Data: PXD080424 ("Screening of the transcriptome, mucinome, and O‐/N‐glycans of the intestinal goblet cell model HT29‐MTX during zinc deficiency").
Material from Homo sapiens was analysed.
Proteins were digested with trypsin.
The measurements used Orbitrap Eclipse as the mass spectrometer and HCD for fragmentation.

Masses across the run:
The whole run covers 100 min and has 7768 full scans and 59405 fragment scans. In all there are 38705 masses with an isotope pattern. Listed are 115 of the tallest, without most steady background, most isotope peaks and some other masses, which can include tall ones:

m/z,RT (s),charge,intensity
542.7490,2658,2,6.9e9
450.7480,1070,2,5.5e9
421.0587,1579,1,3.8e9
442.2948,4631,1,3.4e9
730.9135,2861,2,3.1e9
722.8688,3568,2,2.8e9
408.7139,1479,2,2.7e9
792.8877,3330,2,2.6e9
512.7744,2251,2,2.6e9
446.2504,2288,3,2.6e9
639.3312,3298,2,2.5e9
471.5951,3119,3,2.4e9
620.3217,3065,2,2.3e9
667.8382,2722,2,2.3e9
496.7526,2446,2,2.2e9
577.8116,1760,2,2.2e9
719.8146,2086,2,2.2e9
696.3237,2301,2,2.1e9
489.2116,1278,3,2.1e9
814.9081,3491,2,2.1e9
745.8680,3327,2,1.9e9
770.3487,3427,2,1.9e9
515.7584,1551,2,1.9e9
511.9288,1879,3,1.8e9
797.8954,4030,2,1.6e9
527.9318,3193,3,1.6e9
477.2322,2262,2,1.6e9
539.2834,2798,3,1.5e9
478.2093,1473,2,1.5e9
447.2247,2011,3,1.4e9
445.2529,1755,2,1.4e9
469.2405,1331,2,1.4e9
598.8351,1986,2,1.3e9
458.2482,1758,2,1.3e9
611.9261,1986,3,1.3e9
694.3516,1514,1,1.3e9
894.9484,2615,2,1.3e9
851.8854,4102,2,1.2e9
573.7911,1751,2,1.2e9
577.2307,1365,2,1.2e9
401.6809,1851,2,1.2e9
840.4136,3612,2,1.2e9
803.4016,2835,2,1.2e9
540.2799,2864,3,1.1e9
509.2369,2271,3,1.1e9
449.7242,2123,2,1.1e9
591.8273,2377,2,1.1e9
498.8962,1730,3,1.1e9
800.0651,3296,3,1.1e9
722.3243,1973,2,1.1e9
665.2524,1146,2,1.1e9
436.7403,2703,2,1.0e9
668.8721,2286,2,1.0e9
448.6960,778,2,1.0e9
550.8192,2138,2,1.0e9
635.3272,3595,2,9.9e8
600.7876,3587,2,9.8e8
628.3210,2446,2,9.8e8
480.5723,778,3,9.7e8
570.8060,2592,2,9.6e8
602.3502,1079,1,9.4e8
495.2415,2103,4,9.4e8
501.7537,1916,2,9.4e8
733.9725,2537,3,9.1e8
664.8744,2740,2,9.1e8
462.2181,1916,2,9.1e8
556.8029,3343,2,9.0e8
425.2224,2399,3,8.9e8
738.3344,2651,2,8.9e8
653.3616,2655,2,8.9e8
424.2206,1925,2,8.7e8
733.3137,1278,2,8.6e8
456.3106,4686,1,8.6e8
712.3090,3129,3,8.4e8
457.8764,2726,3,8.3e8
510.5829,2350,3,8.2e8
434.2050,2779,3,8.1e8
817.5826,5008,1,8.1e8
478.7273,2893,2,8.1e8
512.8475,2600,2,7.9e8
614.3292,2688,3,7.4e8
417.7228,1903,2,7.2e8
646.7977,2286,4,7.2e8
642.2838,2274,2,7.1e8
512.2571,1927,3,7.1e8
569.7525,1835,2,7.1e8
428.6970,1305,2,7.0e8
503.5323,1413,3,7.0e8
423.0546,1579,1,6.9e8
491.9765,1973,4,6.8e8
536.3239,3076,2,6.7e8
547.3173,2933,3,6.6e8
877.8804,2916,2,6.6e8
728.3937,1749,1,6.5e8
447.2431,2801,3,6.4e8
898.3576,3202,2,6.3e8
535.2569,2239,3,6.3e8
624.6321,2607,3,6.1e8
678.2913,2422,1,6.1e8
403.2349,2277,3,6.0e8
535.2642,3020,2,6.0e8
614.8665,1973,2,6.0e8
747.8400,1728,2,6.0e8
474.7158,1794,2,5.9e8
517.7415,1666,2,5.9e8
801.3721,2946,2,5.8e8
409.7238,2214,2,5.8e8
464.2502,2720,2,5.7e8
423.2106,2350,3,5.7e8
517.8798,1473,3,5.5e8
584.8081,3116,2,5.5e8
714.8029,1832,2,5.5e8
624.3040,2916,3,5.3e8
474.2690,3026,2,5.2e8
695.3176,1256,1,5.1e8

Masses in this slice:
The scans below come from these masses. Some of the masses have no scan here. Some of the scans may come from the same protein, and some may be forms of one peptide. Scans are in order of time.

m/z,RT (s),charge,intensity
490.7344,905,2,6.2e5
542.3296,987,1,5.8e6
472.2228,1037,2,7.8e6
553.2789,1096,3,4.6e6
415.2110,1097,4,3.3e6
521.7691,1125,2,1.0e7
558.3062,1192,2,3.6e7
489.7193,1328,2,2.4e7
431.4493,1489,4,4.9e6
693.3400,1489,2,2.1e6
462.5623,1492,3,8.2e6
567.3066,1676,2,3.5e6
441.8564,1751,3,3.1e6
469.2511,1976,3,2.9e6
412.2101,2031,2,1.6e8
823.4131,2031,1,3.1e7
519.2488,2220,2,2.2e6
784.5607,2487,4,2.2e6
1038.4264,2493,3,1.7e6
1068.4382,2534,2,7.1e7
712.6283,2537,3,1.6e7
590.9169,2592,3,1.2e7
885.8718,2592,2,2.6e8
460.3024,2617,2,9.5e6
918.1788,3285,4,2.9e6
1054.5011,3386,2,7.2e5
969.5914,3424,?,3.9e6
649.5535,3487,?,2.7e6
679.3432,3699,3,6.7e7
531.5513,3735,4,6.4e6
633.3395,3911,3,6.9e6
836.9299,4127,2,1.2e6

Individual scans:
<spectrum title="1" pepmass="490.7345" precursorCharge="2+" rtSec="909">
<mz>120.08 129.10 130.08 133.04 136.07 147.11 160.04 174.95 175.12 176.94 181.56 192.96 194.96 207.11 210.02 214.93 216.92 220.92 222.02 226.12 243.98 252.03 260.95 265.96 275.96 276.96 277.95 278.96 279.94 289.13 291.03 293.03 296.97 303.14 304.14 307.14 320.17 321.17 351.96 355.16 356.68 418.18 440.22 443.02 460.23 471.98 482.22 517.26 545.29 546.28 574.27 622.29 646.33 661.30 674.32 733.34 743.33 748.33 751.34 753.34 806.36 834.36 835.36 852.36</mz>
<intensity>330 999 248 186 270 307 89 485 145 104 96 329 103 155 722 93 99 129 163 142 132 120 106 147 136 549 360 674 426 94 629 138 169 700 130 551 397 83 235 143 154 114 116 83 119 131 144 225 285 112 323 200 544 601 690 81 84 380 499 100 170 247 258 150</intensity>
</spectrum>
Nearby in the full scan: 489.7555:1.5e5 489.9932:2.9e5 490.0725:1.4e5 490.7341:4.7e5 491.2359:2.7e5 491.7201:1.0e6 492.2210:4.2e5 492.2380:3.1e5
Peak annotations:
- 147.11: y1
- 307.14: y2
- 661.30: y5
- 320.17: b2
- 545.29: b4
- 674.32: b5
- 834.36: b6
- 129.10: y1-H2O
- 130.08: y1-NH3
- 418.18: y3-H2O
- 303.14: b2-NH3
- 646.33: a5
- 806.36: a6
- 482.22: precursor-NH3^2
- 355.16: int PQE
- 133.04: immonium C(cam)
- 136.07: immonium Y
Top candidate: YRPQEC[Carbamidomethyl]K, probability 0.90
Source protein: Beta-1,4-galactosyltransferase 4 (B4GALT4, O60513)
Likely also present: FSSSGGGGGGGR [z=2] - y1 175.12, y6 460.23, y8 574.27, y10 748.33, y11 835.36

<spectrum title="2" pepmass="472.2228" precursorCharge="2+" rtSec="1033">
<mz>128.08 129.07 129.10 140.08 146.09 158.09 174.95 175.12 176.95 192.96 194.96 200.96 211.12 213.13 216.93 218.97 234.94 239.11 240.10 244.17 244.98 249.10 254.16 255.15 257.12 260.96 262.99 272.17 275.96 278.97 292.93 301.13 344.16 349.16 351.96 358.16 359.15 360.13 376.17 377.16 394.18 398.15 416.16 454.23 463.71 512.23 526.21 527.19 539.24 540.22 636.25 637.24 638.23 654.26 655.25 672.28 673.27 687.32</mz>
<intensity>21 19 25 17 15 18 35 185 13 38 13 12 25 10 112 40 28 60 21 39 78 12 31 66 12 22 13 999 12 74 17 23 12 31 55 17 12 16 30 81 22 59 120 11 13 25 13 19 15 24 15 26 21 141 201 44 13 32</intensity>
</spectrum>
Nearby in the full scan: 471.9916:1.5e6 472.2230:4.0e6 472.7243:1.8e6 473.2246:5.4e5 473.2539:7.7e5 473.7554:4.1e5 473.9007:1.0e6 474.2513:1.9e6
Peak annotations:
- 175.12: y1
- 272.17: y2
- 687.32: y5
- 344.16: y5^2
- 257.12: b2
- 394.18: b3
- 672.28: b5
- 158.09: y1-NH3
- 254.16: y2-H2O
- 255.15: y2-NH3
- 239.11: b2-H2O
- 240.10: b2-NH3
- 376.17: b3-H2O
- 377.16: b3-NH3
- 539.24: b4-H2O
- 540.22: b4-NH3
- 654.26: b5-H2O
- 655.25: b5-NH3
- 463.71: precursor-NH3^2
- 301.13: int HY
- 416.16: int HYD
Top candidate: QQHYDPR, probability 0.90
Source protein: Collagen alpha-1(X) chain (COL10A1, Q03692)

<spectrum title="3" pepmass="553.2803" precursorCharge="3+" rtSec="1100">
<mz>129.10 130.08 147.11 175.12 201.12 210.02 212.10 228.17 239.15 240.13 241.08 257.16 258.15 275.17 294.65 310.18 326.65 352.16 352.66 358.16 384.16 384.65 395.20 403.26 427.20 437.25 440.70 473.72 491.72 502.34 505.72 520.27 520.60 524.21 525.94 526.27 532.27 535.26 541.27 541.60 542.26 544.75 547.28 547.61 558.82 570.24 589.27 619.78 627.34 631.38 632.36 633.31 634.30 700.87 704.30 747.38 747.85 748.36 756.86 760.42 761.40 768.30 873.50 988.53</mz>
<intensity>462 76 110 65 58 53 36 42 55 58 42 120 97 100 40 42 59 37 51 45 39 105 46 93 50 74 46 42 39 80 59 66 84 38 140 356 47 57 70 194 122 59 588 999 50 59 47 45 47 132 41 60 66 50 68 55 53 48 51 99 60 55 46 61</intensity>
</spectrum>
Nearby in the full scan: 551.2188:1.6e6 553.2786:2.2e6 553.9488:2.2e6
Peak annotations:
- 147.11: y1
- 275.17: y2
- 403.26: y3
- 502.34: y4
- 631.38: y5
- 760.42: y6
- 873.50: y7
- 437.25: y7^2
- 988.53: y8
- 558.82: y9^2
- 627.34: y10^2
- 700.87: y11^2
- 129.10: y1-H2O
- 130.08: y1-NH3
- 257.16: y2-H2O
- 258.15: y2-NH3
- 756.86: y12-NH3^2
- 241.08: b2-NH3
- 326.65: b5-H2O^2
- 768.30: b6-NH3
- 384.16: b6-H2O^2
- 384.65: b6-NH3^2
- 440.70: b7-H2O^2
- 505.72: b8-NH3^2
- 570.24: b9-NH3^2
- 619.78: b10-NH3^2
- 747.85: b12-NH3^2
- 547.28: precursor-H2O^3
- 547.61: precursor-NH3^3
- 228.17: int VK
- 358.16: int DLE
Top candidate: QEM[Oxidation]HKDLEEVKQK, probability 0.99
Source protein: Apolipoprotein A-I (APOA1, P15497, Bos taurus), a common contaminant

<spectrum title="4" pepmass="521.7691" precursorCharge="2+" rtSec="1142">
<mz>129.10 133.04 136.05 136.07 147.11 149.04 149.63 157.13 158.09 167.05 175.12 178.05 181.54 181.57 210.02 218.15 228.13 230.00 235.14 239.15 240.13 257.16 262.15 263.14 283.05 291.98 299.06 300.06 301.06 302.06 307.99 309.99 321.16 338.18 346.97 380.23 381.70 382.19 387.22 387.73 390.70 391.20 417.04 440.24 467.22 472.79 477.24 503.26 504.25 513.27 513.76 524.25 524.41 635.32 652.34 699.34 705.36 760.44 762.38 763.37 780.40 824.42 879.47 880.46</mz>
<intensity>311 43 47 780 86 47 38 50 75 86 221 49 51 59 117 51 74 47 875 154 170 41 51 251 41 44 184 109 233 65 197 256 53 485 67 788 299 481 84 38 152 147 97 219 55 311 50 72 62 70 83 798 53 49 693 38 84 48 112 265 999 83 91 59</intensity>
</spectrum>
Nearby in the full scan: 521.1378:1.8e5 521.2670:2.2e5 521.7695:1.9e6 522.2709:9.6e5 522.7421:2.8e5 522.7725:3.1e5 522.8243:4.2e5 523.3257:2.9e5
Peak annotations:
- 175.12: y1
- 338.18: y2
- 467.22: y3
- 524.25: y4
- 652.34: y5
- 780.40: y6
- 390.70: y6^2
- 879.47: y7
- 440.24: y7^2
- 263.14: b2
- 391.20: b3
- 705.36: b6
- 158.09: y1-NH3
- 321.16: y2-NH3
- 635.32: y5-NH3
- 763.37: y6-NH3
- 381.70: y6-H2O^2
- 382.19: y6-NH3^2
- 235.14: a2
- 228.13: int VQ
- 136.07: immonium Y
Top candidate: YVQKGEYR, probability 0.99
Source protein: CD44 antigen (CD44, P16070)

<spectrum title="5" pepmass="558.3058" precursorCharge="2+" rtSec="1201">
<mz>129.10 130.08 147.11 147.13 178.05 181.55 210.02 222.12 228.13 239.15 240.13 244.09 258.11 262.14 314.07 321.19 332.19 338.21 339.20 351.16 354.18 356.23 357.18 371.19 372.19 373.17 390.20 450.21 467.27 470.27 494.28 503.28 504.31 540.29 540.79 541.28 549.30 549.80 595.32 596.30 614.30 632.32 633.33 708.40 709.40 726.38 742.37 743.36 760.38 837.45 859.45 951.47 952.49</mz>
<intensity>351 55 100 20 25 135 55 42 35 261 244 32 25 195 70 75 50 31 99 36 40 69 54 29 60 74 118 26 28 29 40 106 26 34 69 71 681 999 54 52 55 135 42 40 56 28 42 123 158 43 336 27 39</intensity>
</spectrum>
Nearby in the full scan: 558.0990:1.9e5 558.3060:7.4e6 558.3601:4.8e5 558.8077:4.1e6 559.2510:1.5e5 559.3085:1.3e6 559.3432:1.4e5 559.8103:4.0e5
Peak annotations:
- 147.11: y1
- 262.14: y2
- 390.20: y3
- 503.28: y4
- 632.32: y5
- 760.38: y6
- 859.45: y7
- 494.28: y8^2
- 356.23: b3
- 129.10: y1-H2O
- 130.08: y1-NH3
- 372.19: y3-H2O
- 373.17: y3-NH3
- 742.37: y6-H2O
- 743.36: y6-NH3
- 239.15: b2-H2O
- 240.13: b2-NH3
- 338.21: b3-H2O
- 339.20: b3-NH3
- 467.27: b4-NH3
- 595.32: b5-H2O
- 596.30: b5-NH3
- 708.40: b6-H2O
- 837.45: b7-NH3
- 951.47: b8-H2O
- 952.49: b8-NH3
- 549.30: precursor-H2O^2
- 549.80: precursor-NH3^2
- 244.09: int QD
- 357.18: int VQE
- 371.19: int QEL
Top candidate: QKVQELQDK, probability 0.99
Source protein: Apolipoprotein A-I (APOA1, P15497, Bos taurus), a common contaminant

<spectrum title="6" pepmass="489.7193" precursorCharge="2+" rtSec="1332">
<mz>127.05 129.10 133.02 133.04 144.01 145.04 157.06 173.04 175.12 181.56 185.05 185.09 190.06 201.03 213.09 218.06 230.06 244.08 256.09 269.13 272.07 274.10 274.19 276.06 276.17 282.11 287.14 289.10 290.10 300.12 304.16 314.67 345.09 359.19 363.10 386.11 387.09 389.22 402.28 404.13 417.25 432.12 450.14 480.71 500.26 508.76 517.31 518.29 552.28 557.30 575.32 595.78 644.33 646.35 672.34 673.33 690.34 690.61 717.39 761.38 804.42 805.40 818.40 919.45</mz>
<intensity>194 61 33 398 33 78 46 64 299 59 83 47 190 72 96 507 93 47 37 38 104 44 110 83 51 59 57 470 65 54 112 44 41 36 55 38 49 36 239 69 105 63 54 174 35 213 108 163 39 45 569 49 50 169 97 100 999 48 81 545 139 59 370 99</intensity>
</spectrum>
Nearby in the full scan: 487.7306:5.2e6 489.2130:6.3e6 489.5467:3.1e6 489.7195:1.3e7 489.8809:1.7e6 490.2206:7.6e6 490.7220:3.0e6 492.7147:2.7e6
Peak annotations:
- 518.29: y5
- 575.32: y6
- 690.34: y7
- 289.10: b3
- 404.13: b4
- 557.30: y6-H2O
- 672.34: y7-H2O
- 386.11: b4-H2O
- 480.71: precursor-H2O^2
- 133.04: immonium C(cam)
Top candidate: AGC[Carbamidomethyl]DGNLGSK, probability 0.90
Source protein: A disintegrin and metalloproteinase with thrombospondin motifs 15 (ADAMTS15, Q8TE58)
Likely also present: C[Carbamidomethyl]DSSPDSAEDVRK [z=3] - b3 363.10, y3 402.28, y4 517.31, y6 717.39, y7 804.42, y8 919.45

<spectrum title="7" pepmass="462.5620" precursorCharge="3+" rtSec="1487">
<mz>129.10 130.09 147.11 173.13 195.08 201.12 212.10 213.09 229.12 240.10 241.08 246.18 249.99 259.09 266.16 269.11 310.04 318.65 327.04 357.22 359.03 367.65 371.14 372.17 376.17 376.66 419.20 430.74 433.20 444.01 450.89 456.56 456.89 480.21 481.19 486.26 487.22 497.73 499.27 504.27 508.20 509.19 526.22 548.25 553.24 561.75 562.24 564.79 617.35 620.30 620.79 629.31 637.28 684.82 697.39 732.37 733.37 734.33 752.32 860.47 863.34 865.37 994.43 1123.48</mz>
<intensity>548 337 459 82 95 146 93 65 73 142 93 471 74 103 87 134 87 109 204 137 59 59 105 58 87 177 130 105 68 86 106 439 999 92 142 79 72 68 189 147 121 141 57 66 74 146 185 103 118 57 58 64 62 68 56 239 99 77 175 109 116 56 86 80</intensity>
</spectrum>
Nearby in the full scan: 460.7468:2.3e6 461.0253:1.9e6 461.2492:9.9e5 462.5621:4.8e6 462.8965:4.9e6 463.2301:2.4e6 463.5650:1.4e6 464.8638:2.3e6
Peak annotations:
- 147.11: y1
- 246.18: y2
- 504.27: y4
- 617.35: y5
- 732.37: y6
- 860.47: y7
- 430.74: y7^2
- 499.27: y8^2
- 564.79: y9^2
- 629.31: y10^2
- 526.22: b4
- 620.30: b10^2
- 129.10: y1-H2O
- 130.09: y1-NH3
- 357.22: y3-H2O
- 486.26: y4-H2O
- 620.79: y10-NH3^2
- 240.10: b2-H2O
- 241.08: b2-NH3
- 371.14: b3-H2O
- 508.20: b4-H2O
- 509.19: b4-NH3
- 637.28: b5-NH3
- 318.65: b5-H2O^2
- 752.32: b6-NH3
- 376.17: b6-H2O^2
- 376.66: b6-NH3^2
- 865.37: b7-NH3
- 433.20: b7-NH3^2
- 994.43: b8-NH3
- 497.73: b8-NH3^2
- 1123.48: b9-NH3
- 561.75: b9-H2O^2
- 562.24: b9-NH3^2
- 456.56: precursor-H2O^3
- 456.89: precursor-NH3^3
- 201.12: int DL-CO
- 229.12: int DL
- 259.09: int EE
- 266.16: int HK
- 269.11: int MH
Top candidate: QEMHKDLEEVK, probability 0.99
Source protein: Apolipoprotein A-I (APOA1, P15497, Bos taurus), a common contaminant

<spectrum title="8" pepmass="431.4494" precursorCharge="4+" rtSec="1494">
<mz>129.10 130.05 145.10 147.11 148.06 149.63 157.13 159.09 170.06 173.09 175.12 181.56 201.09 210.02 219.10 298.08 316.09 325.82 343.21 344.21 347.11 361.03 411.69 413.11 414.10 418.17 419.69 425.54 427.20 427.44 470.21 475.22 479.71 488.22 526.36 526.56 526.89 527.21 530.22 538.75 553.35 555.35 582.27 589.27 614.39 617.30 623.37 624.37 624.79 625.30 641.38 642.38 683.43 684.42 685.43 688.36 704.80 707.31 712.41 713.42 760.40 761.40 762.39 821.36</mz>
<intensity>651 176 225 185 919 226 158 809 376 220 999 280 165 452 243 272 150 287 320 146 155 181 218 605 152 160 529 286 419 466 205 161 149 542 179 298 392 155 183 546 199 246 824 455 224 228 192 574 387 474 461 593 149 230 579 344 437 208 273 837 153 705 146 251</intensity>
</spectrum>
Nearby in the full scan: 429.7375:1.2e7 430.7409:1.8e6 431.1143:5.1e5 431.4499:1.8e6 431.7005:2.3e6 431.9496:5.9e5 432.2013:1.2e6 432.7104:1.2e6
Peak annotations:
- 175.12: y1
- 419.69: y6^2
- 488.22: y7^2
- 325.82: y7^3
- 538.75: y8^2
- 589.27: y9^2
- 624.79: y10^2
- 704.80: y11^2
- 470.21: y11^3
- 475.22: b3
- 707.31: y5-NH3
- 821.36: y6-NH3
- 479.71: y7-NH3^2
- 530.22: y8-NH3^2
- 427.20: precursor-NH3^4
- 159.09: immonium W
Top candidate: KWC[Carbamidomethyl]ATTHNYDRDR, probability 0.99
Source protein: Hepatocyte growth factor activator serine protease (HGFAC, Q04756)

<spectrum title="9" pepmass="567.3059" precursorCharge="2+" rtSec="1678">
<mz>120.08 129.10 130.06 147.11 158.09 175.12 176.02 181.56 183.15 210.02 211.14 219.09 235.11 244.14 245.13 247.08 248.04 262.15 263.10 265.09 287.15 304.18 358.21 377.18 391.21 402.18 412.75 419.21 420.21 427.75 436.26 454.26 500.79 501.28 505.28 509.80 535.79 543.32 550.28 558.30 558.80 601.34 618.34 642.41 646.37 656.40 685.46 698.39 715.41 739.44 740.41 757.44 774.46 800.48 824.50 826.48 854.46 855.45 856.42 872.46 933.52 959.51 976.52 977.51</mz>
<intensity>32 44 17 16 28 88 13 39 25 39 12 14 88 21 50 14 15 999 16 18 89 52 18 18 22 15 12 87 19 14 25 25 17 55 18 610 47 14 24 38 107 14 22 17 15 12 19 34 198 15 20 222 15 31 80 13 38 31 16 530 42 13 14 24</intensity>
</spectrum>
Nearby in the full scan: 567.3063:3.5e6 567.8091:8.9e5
Peak annotations:
- 175.12: y1
- 262.15: y2
- 377.18: y3
- 505.28: y4
- 715.41: y6
- 358.21: y6^2
- 436.26: y7^2
- 509.80: y8^2
- 263.10: b2
- 419.21: b3
- 757.44: b6
- 872.46: b7
- 158.09: y1-NH3
- 244.14: y2-H2O
- 245.13: y2-NH3
- 601.34: y5-NH3
- 698.39: y6-NH3
- 427.75: y7-NH3^2
- 500.79: y8-H2O^2
- 501.28: y8-NH3^2
- 402.18: b3-NH3
- 740.41: b6-NH3
- 854.46: b7-H2O
- 855.45: b7-NH3
- 235.11: a2
- 391.21: a3
- 558.30: precursor-H2O^2
- 558.80: precursor-NH3^2
- 183.15: int PL-CO
- 211.14: int PL
- 304.18: int FR
- 454.26: int PLKD
- 120.08: immonium F
Top candidate: DFRPLKDSR, probability 0.99
Source protein: Cell adhesion molecule 1 (CADM1, Q9BY67)

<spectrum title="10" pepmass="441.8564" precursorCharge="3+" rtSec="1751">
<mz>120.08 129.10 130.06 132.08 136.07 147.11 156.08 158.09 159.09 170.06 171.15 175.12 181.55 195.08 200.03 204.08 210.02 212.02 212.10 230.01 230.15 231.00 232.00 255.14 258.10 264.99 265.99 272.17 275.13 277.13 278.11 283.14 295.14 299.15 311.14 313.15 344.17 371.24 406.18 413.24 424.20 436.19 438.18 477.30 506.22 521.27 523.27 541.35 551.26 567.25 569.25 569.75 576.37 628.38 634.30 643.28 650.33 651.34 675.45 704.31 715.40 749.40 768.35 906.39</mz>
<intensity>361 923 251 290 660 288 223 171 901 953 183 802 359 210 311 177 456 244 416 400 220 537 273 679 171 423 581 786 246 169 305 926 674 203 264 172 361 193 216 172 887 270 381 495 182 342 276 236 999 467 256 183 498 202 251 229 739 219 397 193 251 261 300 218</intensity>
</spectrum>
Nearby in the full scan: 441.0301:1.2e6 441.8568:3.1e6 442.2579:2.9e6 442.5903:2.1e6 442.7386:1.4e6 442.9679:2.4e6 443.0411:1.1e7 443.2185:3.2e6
Peak annotations:
- 175.12: y1
- 567.25: y4
- 704.31: y5
- 906.39: y7
- 569.25: y9^2
- 158.09: y1-NH3
- 275.13: y4-H2O^2
- 436.19: precursor-NH3^3
- 136.07: immonium Y
- 159.09: immonium W
Top candidate: WC[Carbamidomethyl]ATTHNYDR, probability 0.98
Source protein: Hepatocyte growth factor activator serine protease (HGFAC, Q04756)
Likely also present: HQDGLVVVTTKK [z=3] - y1 147.11, b4 438.18, y4 477.30, b5 551.26, y5 576.37, b6 650.33, b7 749.40

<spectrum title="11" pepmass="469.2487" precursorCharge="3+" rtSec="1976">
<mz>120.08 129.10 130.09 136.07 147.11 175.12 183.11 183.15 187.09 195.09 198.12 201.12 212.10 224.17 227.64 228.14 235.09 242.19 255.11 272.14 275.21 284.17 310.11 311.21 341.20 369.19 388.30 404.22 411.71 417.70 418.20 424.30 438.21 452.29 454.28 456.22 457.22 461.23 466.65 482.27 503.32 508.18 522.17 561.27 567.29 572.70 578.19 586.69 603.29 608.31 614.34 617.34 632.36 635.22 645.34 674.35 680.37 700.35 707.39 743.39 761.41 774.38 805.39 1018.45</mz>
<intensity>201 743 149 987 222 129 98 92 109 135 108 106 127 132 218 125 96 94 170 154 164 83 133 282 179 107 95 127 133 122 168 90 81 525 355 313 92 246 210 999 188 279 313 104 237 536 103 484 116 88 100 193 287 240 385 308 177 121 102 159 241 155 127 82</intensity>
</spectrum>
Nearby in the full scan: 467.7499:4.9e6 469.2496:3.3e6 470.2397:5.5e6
Peak annotations:
- 147.11: y1
- 275.21: y2
- 388.30: y3
- 503.32: y4
- 632.36: y5
- 761.41: y6
- 272.14: b2
- 369.19: b3
- 482.27: b4
- 645.34: b5
- 774.38: b6
- 1018.45: b8
- 129.10: y1-H2O
- 130.09: y1-NH3
- 614.34: y5-H2O
- 743.39: y6-H2O
- 255.11: b2-NH3
- 341.20: a3
- 454.28: a4
- 617.34: a5
- 136.07: immonium Y
Top candidate: DRPIYEEDLKK, probability 0.99
Source protein: Mucin-2 (MUC2, Q02817)

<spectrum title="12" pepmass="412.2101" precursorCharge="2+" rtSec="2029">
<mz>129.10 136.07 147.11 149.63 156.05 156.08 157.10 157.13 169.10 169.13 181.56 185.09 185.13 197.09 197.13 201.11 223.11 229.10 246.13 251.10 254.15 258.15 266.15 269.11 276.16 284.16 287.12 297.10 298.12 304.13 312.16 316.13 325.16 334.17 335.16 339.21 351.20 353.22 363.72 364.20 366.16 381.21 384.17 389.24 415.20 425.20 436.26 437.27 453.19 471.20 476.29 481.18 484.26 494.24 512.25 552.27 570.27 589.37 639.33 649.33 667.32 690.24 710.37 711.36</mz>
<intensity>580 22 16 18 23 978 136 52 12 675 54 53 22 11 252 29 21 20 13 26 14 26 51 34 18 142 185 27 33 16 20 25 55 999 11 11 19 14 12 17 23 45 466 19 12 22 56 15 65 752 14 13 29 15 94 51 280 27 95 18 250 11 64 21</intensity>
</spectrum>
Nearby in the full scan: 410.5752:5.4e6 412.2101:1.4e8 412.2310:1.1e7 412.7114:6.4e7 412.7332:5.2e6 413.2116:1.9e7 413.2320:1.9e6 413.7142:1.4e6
Peak annotations:
- 156.08: y1
- 287.12: y2
- 384.17: y3
- 471.20: y4
- 570.27: y5
- 667.32: y6
- 334.17: y6^2
- 157.10: b2
- 254.15: b3
- 269.11: y2-H2O
- 366.16: y3-H2O
- 453.19: y4-H2O
- 552.27: y5-H2O
- 325.16: y6-H2O^2
- 129.10: a2
- 169.13: int VP-CO
- 185.09: int SP
- 197.13: int VP
- 201.11: int PM-CO
- 229.10: int PM
- 266.15: int PVS-H2O
- 284.16: int PVS
- 298.12: int SPM-H2O
- 316.13: int SPM
- 381.21: int PVSP
- 415.20: int VSPM
- 512.25: int PVSPM
Top candidate: GVPVSPMH, probability 0.99
Source protein: Mucin-5AC (MUC5AC, P98088)

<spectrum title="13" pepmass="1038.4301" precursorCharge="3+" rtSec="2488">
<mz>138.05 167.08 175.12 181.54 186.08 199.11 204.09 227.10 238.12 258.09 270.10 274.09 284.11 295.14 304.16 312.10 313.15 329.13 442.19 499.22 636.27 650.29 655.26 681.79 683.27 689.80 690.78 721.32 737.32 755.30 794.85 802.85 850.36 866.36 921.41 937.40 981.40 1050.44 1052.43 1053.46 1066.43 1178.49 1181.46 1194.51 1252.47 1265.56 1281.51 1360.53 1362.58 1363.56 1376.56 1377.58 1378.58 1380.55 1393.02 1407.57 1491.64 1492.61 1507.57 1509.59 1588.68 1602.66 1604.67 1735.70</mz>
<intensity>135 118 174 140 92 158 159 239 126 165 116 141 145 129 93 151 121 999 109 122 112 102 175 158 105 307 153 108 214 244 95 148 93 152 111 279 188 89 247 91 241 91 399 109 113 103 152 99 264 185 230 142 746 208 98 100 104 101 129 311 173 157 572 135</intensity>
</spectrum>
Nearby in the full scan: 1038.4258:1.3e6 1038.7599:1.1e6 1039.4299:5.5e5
Peak annotations:
- 175.12: y1
- 304.16: y2
- 650.29: y5
- 737.32: y6
- 866.36: y7
- 937.40: y8
- 1066.43: y9
- 1194.51: y10
- 1281.51: y11
- 1378.58: y12
- 689.80: y12^2
- 1604.67: y14
- 802.85: y14^2
- 258.09: b2
- 329.13: b3
- 655.26: b12^2
- 1380.55: b13
- 690.78: b13^2
- 1509.59: b14
- 755.30: b14^2
- 1735.70: b16
- 1252.47: b24-NH3^2
- 199.11: int EP-CO
- 227.10: int EP
- 295.14: int PSQ-H2O
- 313.15: int PSQ
- 442.19: int EPSQ
- 499.22: int PGDTQ
Top candidate: C[Carbamidomethyl]PAPGDTQHSEEAEPEPSQEAESGSW[Oxidation]ER, probability 0.70
Source protein: Mucin-5AC (MUC5AC, P98088), if the peptide is right

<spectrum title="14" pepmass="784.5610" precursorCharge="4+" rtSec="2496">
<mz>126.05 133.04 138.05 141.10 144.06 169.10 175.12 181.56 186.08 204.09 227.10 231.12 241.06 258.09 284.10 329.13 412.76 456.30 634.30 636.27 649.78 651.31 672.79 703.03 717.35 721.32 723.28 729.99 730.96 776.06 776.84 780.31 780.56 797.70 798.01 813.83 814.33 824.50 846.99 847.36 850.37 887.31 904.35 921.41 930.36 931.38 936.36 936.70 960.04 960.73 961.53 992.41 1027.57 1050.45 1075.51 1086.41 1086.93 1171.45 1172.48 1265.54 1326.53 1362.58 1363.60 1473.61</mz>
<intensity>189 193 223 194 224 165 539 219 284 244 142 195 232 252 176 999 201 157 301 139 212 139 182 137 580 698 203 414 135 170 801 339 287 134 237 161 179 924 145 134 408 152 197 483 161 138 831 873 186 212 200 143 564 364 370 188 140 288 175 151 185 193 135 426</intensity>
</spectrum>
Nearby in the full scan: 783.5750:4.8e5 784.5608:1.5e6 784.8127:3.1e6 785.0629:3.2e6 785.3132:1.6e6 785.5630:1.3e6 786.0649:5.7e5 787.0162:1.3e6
Peak annotations:
- 175.12: y1
- 634.30: y5
- 721.32: y6
- 850.37: y7
- 921.41: y8
- 1050.45: y9
- 1265.54: y11
- 1362.58: y12
- 813.83: y14^2
- 1086.41: y19^2
- 936.36: y25^3
- 960.04: y26^3
- 992.41: y27^3
- 258.09: b2
- 329.13: b3
- 887.31: b16^2
- 672.79: y12-H2O^2
- 133.04: a1
- 780.31: precursor-NH3^4
- 636.27: int PGDTQH
- 780.56: precursor-NH3^4 13C
- 814.33: y14^2 13C
Top candidate: C[Carbamidomethyl]PAPGDTQHSEEAEPEPSQEAESGSWER + a calcium ion in place of two protons (+37.947 Da) (site open), probability 0.40
Source protein: Mucin-5AC (MUC5AC, P98088), if the peptide is right

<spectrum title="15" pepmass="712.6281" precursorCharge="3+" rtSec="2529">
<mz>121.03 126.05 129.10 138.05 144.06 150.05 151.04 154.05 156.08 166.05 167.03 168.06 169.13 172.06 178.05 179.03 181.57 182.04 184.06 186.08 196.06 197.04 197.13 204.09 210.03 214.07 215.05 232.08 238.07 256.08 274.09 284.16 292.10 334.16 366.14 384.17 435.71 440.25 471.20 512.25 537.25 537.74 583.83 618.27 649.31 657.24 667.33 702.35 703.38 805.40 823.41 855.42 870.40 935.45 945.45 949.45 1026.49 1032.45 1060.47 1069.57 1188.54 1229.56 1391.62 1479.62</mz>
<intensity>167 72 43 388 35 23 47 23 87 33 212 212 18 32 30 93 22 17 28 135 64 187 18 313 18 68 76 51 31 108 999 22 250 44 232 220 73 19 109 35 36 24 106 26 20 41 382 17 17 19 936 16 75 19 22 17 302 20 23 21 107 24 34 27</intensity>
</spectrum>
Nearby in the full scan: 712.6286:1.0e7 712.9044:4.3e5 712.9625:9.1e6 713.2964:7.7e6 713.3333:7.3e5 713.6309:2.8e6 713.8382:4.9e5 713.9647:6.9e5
Peak annotations:
- 156.08: y1
- 384.17: y3
- 471.20: y4
- 667.33: y6
- 334.16: y6^2
- 440.25: b5
- 649.31: y6-H2O
- 129.10: a2
- 138.05: HexNAc fragment
- 144.06: HexNAc fragment
- 168.06: HexNAc-2H2O
- 186.08: HexNAc-H2O
- 204.09: HexNAc
- 274.09: NeuAc-H2O
- 292.10: NeuAc
- 366.14: HexHexNAc
- 657.24: HexHexNAcNeuAc
- 823.41: Y0
- 1026.49: Y1
- 169.13: int VP-CO
- 197.13: int VP
- 284.16: int PVS
- 512.25: int PVSPM
Top candidate: GVPVS[Glycan:O-HexNAc2Hex2NeuAc2]PMH, probability 0.90
Source protein: Mucin-5AC (MUC5AC, P98088)

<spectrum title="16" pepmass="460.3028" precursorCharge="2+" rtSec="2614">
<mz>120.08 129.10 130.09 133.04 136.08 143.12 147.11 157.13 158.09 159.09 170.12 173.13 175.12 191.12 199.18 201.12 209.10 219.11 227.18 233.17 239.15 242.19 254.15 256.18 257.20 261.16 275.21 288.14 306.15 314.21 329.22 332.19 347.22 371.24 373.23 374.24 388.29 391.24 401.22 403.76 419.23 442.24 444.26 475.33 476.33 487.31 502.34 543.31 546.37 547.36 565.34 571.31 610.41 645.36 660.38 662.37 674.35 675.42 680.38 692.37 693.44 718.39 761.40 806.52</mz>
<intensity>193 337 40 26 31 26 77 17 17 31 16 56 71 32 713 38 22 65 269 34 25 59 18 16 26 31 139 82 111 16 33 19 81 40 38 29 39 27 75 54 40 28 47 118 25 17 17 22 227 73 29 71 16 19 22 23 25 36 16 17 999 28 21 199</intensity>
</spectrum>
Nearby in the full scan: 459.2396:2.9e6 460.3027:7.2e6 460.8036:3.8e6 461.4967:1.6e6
Peak annotations:
- 147.11: y1
- 388.29: y3
- 475.33: y4
- 546.37: y5
- 261.16: b2
- 374.24: b3
- 129.10: y1-H2O
- 130.09: y1-NH3
- 242.19: y2-H2O
- 233.17: a2
- 120.08: immonium F
Top candidate: FILASKLK, probability 0.65
Source protein: Testis-expressed protein 2 (TEX2, Q8IWB9), if the peptide is right

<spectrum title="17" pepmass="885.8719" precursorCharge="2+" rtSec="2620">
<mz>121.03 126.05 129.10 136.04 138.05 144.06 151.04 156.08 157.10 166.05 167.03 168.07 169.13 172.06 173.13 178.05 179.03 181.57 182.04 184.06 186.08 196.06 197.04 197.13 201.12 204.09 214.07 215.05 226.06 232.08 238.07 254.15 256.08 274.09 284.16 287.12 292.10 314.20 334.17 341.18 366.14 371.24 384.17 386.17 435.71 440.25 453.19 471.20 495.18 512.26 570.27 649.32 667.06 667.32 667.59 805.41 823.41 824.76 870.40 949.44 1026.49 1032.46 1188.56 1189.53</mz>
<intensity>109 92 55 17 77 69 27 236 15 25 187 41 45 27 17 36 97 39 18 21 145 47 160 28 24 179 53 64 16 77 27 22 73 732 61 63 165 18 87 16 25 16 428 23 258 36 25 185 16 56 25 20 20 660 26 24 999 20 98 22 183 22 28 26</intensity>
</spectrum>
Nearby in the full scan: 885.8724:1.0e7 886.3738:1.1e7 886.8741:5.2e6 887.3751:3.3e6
Peak annotations:
- 156.08: y1
- 287.12: y2
- 384.17: y3
- 471.20: y4
- 570.27: y5
- 667.32: y6
- 334.17: y6^2
- 157.10: b2
- 254.15: b3
- 440.25: b5
- 453.19: y4-H2O
- 649.32: y6-H2O
- 129.10: a2
- 138.05: HexNAc fragment
- 144.06: HexNAc fragment
- 168.07: HexNAc-2H2O
- 186.08: HexNAc-H2O
- 204.09: HexNAc
- 274.09: NeuAc-H2O
- 292.10: NeuAc
- 366.14: HexHexNAc
- 823.41: Y0
- 1026.49: Y1
- 169.13: int VP-CO
- 197.13: int VP
- 284.16: int PVS
Top candidate: GVPVS[Glycan:O-HexNAc1Hex1NeuAc2]PMH, probability 0.90
Source protein: Mucin-5AC (MUC5AC, P98088)

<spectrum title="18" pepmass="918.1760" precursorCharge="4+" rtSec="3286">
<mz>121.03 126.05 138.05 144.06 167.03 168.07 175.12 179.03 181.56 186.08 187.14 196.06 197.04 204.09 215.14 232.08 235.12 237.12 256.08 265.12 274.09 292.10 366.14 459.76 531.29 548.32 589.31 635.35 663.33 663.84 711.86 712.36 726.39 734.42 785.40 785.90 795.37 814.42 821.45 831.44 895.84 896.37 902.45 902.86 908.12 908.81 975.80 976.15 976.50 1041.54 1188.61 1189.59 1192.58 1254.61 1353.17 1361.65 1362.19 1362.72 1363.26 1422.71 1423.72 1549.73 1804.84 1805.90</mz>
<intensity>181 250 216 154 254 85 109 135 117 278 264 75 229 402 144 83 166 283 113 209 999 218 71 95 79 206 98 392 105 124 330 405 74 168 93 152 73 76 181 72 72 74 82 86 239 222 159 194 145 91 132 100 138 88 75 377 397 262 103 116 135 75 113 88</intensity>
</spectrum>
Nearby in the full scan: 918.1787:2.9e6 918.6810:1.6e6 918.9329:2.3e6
Peak annotations: -
Top candidate: no confident match

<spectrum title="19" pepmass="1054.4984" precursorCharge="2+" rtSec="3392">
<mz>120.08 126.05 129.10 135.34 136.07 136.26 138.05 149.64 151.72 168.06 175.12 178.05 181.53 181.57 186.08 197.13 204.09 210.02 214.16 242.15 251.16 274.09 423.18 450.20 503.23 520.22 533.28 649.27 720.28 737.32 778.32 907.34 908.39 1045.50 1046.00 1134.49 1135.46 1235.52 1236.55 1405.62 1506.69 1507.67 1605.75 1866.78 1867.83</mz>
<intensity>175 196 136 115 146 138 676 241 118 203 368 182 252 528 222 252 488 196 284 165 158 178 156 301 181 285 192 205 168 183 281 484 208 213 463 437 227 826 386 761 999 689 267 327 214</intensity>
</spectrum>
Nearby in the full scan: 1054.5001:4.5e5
Peak annotations:
- 175.12: y1
- 520.22: y4
- 649.27: y5
- 778.32: y6
- 907.34: y7
- 1134.49: y9
- 1235.52: y10
- 1405.62: y12
- 1506.69: y13
- 1605.75: y14
- 242.15: b2
- 214.16: a2
- 1045.50: precursor-H2O^2
- 1046.00: precursor-NH3^2
Top candidate: QLSSSVTGLTNIEEENCQR, probability 0.99
Source protein: Ras GTPase-activating-like protein IQGAP1 (IQGAP1, P46940)

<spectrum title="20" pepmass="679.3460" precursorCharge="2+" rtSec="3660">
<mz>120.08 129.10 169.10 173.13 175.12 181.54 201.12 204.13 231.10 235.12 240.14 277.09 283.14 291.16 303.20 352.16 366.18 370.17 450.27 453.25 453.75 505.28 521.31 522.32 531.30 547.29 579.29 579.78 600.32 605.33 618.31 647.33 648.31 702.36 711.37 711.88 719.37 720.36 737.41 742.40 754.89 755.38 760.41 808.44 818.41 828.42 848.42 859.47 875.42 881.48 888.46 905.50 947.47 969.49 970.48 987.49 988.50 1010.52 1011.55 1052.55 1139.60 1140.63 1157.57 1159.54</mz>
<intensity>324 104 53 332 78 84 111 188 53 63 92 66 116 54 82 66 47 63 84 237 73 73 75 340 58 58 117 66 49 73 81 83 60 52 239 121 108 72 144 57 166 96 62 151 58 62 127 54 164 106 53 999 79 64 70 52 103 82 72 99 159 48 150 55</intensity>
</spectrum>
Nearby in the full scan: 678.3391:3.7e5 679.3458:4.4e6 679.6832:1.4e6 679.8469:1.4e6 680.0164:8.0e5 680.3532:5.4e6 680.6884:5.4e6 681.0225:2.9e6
Peak annotations: -
Top candidate: none found

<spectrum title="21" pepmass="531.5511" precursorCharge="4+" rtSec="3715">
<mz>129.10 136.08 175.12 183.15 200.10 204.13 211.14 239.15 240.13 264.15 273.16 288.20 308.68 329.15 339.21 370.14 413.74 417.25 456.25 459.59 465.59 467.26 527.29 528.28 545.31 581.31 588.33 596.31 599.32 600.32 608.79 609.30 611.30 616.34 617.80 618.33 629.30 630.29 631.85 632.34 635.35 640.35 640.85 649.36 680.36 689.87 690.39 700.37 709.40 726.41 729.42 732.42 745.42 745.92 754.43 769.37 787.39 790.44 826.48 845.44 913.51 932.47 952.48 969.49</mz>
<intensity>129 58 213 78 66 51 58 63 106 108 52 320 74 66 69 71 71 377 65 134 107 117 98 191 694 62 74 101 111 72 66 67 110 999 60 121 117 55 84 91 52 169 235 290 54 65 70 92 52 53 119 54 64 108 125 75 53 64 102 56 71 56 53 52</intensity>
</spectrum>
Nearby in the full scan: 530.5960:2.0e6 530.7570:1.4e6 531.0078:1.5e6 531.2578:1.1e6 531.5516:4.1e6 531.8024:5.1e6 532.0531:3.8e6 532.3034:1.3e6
Peak annotations:
- 175.12: y1
- 288.20: y2
- 417.25: y3
- 545.31: y4
- 273.16: y4^2
- 616.34: y5
- 308.68: y5^2
- 729.42: y6
- 826.48: y7
- 413.74: y7^2
- 913.51: y8
- 726.41: b6
- 969.49: b8
- 649.36: b11^2
- 465.59: b12^3
- 754.43: b13^2
- 528.28: y4-NH3
- 264.15: y4-H2O^2
- 599.32: y5-NH3
- 690.39: y12-H2O^2
- 239.15: b2-H2O
- 240.13: b2-NH3
- 339.21: b3-NH3
- 467.26: b4-NH3
- 596.31: b5-NH3
- 952.48: b8-NH3
- 640.35: b11-H2O^2
- 640.85: b11-NH3^2
- 745.42: b13-H2O^2
- 745.92: b13-NH3^2
- 527.29: precursor-NH3^4
- 183.15: int PL-CO
- 200.10: int AQ
- 211.14: int PL
- 329.15: int AQE
Top candidate: QKVQELQDKLSPLAQELR, probability 0.99
Source protein: Apolipoprotein A-I (APOA1, P15497, Bos taurus), a common contaminant

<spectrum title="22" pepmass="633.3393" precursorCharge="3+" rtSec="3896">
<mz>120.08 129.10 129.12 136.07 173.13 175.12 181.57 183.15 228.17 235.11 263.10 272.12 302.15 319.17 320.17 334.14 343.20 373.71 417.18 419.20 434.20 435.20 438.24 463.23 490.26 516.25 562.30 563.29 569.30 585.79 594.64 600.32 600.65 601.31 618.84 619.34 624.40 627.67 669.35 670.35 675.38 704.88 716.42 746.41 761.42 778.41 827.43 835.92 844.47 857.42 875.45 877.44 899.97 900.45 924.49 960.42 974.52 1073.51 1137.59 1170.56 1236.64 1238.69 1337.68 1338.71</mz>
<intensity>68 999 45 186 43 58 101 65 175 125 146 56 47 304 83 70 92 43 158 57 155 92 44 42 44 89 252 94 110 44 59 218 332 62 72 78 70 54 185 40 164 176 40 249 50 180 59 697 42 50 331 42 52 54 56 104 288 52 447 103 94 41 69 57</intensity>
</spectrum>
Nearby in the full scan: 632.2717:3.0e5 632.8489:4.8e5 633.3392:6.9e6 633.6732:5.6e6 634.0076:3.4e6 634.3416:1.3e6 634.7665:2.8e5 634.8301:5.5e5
Peak annotations:
- 175.12: y1
- 319.17: y3
- 434.20: y4
- 562.30: y5
- 675.38: y6
- 746.41: y7
- 373.71: y7^2
- 875.45: y8
- 438.24: y8^2
- 974.52: y9
- 1137.59: y10
- 569.30: y10^2
- 1236.64: y11
- 618.84: y11^2
- 669.35: y12^2
- 704.88: y13^2
- 778.41: y14^2
- 835.92: y15^2
- 899.97: y16^2
- 600.32: y16^3
- 228.17: b2
- 343.20: b3
- 490.26: b4
- 761.42: b7
- 924.49: b8
- 302.15: y3-NH3
- 417.18: y4-NH3
- 827.43: y15-NH3^2
- 627.67: precursor-NH3^3
- 235.11: int DF-CO
- 263.10: int DF
- 334.14: int DFA
- 120.08: immonium F
- 136.07: immonium Y
- 600.65: y16^3 13C
- 619.34: y11^2 13C
Top candidate: VKDFATVYVEAIKDSGR, probability 0.99
Source protein: Apolipoprotein A-I (APOA1, P15497, Bos taurus), a common contaminant

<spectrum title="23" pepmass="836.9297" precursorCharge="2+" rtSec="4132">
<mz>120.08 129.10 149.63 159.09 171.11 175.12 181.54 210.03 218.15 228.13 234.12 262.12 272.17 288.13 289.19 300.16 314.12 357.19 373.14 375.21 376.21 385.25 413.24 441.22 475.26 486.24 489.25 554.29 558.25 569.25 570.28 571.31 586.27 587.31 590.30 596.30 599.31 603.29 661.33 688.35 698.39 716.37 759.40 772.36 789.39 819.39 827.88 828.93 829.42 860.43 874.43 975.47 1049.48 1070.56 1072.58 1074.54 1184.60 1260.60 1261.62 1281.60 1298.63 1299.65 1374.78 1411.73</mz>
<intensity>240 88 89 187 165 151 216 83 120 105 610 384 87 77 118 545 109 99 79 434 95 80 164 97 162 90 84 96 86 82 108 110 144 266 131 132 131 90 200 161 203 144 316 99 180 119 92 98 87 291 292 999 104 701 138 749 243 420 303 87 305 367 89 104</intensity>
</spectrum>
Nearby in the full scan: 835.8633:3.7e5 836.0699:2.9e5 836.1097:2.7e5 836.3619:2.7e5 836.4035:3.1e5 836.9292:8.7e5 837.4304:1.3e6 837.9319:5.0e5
Peak annotations:
- 218.15: y2
- 289.19: y3
- 475.26: y4
- 590.30: y5
- 661.33: y6
- 789.39: y7
- 860.43: y8
- 1070.56: y10
- 1184.60: y11
- 1298.63: y12
- 1411.73: y13
- 262.12: b2
- 489.25: b4
- 603.29: b5
- 129.10: y1-H2O
- 772.36: y7-NH3
- 357.19: b3-H2O
- 234.12: a2
- 596.30: int PLAQAD
- 120.08: immonium F
- 159.09: immonium W
- 1299.65: y12 13C
Top candidate: NFINNPLAQADWAAK, probability 0.99
Source protein: Myosin-9 (MYH9, P35579)

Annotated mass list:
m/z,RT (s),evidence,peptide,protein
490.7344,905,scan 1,YRPQEC[Carbamidomethyl]K,B4GALT4
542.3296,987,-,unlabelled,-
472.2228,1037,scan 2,QQHYDPR,COL10A1
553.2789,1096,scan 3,QEM[Oxidation]HKDLEEVKQK,"APOA1 of Bos taurus, a contaminant"
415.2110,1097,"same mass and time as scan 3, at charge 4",QEM[Oxidation]HKDLEEVKQK,"APOA1 of Bos taurus, a contaminant"
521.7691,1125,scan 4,YVQKGEYR,CD44
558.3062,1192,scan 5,QKVQELQDK,"APOA1 of Bos taurus, a contaminant"
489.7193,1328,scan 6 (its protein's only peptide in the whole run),AGC[Carbamidomethyl]DGNLGSK,ADAMTS15 (rests on one peptide)
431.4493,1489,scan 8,KWC[Carbamidomethyl]ATTHNYDRDR,HGFAC
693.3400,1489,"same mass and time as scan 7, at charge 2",QEMHKDLEEVK,"APOA1 of Bos taurus, a contaminant"
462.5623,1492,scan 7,QEMHKDLEEVK,"APOA1 of Bos taurus, a contaminant"
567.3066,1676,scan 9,DFRPLKDSR,CADM1
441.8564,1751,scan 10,WC[Carbamidomethyl]ATTHNYDR,HGFAC
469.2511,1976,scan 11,DRPIYEEDLKK,MUC2
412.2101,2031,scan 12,GVPVSPMH,MUC5AC
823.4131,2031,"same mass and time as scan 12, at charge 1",GVPVSPMH,MUC5AC
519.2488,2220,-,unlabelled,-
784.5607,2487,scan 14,"C[Carbamidomethyl]PAPGDTQHSEEAEPEPSQEAESGSWER and a calcium ion in place of two protons (+37.947 Da), position not fixed by the fragments (only a guess)","MUC5AC, if the peptide is right"
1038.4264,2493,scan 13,C[Carbamidomethyl]PAPGDTQHSEEAEPEPSQEAESGSW[Oxidation]ER (uncertain),"MUC5AC, if the peptide is right"
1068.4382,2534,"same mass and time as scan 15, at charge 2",GVPVS[Glycan:O-HexNAc2Hex2NeuAc2]PMH,MUC5AC
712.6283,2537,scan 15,GVPVS[Glycan:O-HexNAc2Hex2NeuAc2]PMH,MUC5AC
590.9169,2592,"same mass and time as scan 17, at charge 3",GVPVS[Glycan:O-HexNAc1Hex1NeuAc2]PMH,MUC5AC
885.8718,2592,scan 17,GVPVS[Glycan:O-HexNAc1Hex1NeuAc2]PMH,MUC5AC
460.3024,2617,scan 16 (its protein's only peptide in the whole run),FILASKLK (uncertain),"TEX2, if the peptide is right (rests on one peptide)"
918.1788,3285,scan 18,unlabelled,-
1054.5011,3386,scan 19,QLSSSVTGLTNIEEENCQR,IQGAP1
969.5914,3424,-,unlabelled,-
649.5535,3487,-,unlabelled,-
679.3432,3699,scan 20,unlabelled,-
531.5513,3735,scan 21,QKVQELQDKLSPLAQELR,"APOA1 of Bos taurus, a contaminant"
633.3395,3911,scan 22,VKDFATVYVEAIKDSGR,"APOA1 of Bos taurus, a contaminant"
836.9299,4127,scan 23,NFINNPLAQADWAAK,MYH9

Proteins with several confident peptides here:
- Scans 3, 5, 7, 21 and 22: 5 peptides of Apolipoprotein A-I (APOA1, P15497, Bos taurus), a common contaminant. These scans cover residues 34-50, 107-119 and 155-172 of its 265 residues.
- Scans 8 and 10: 2 peptides of Hepatocyte growth factor activator serine protease (HGFAC, Q04756). These scans cover residues 131-143 of its 655 residues.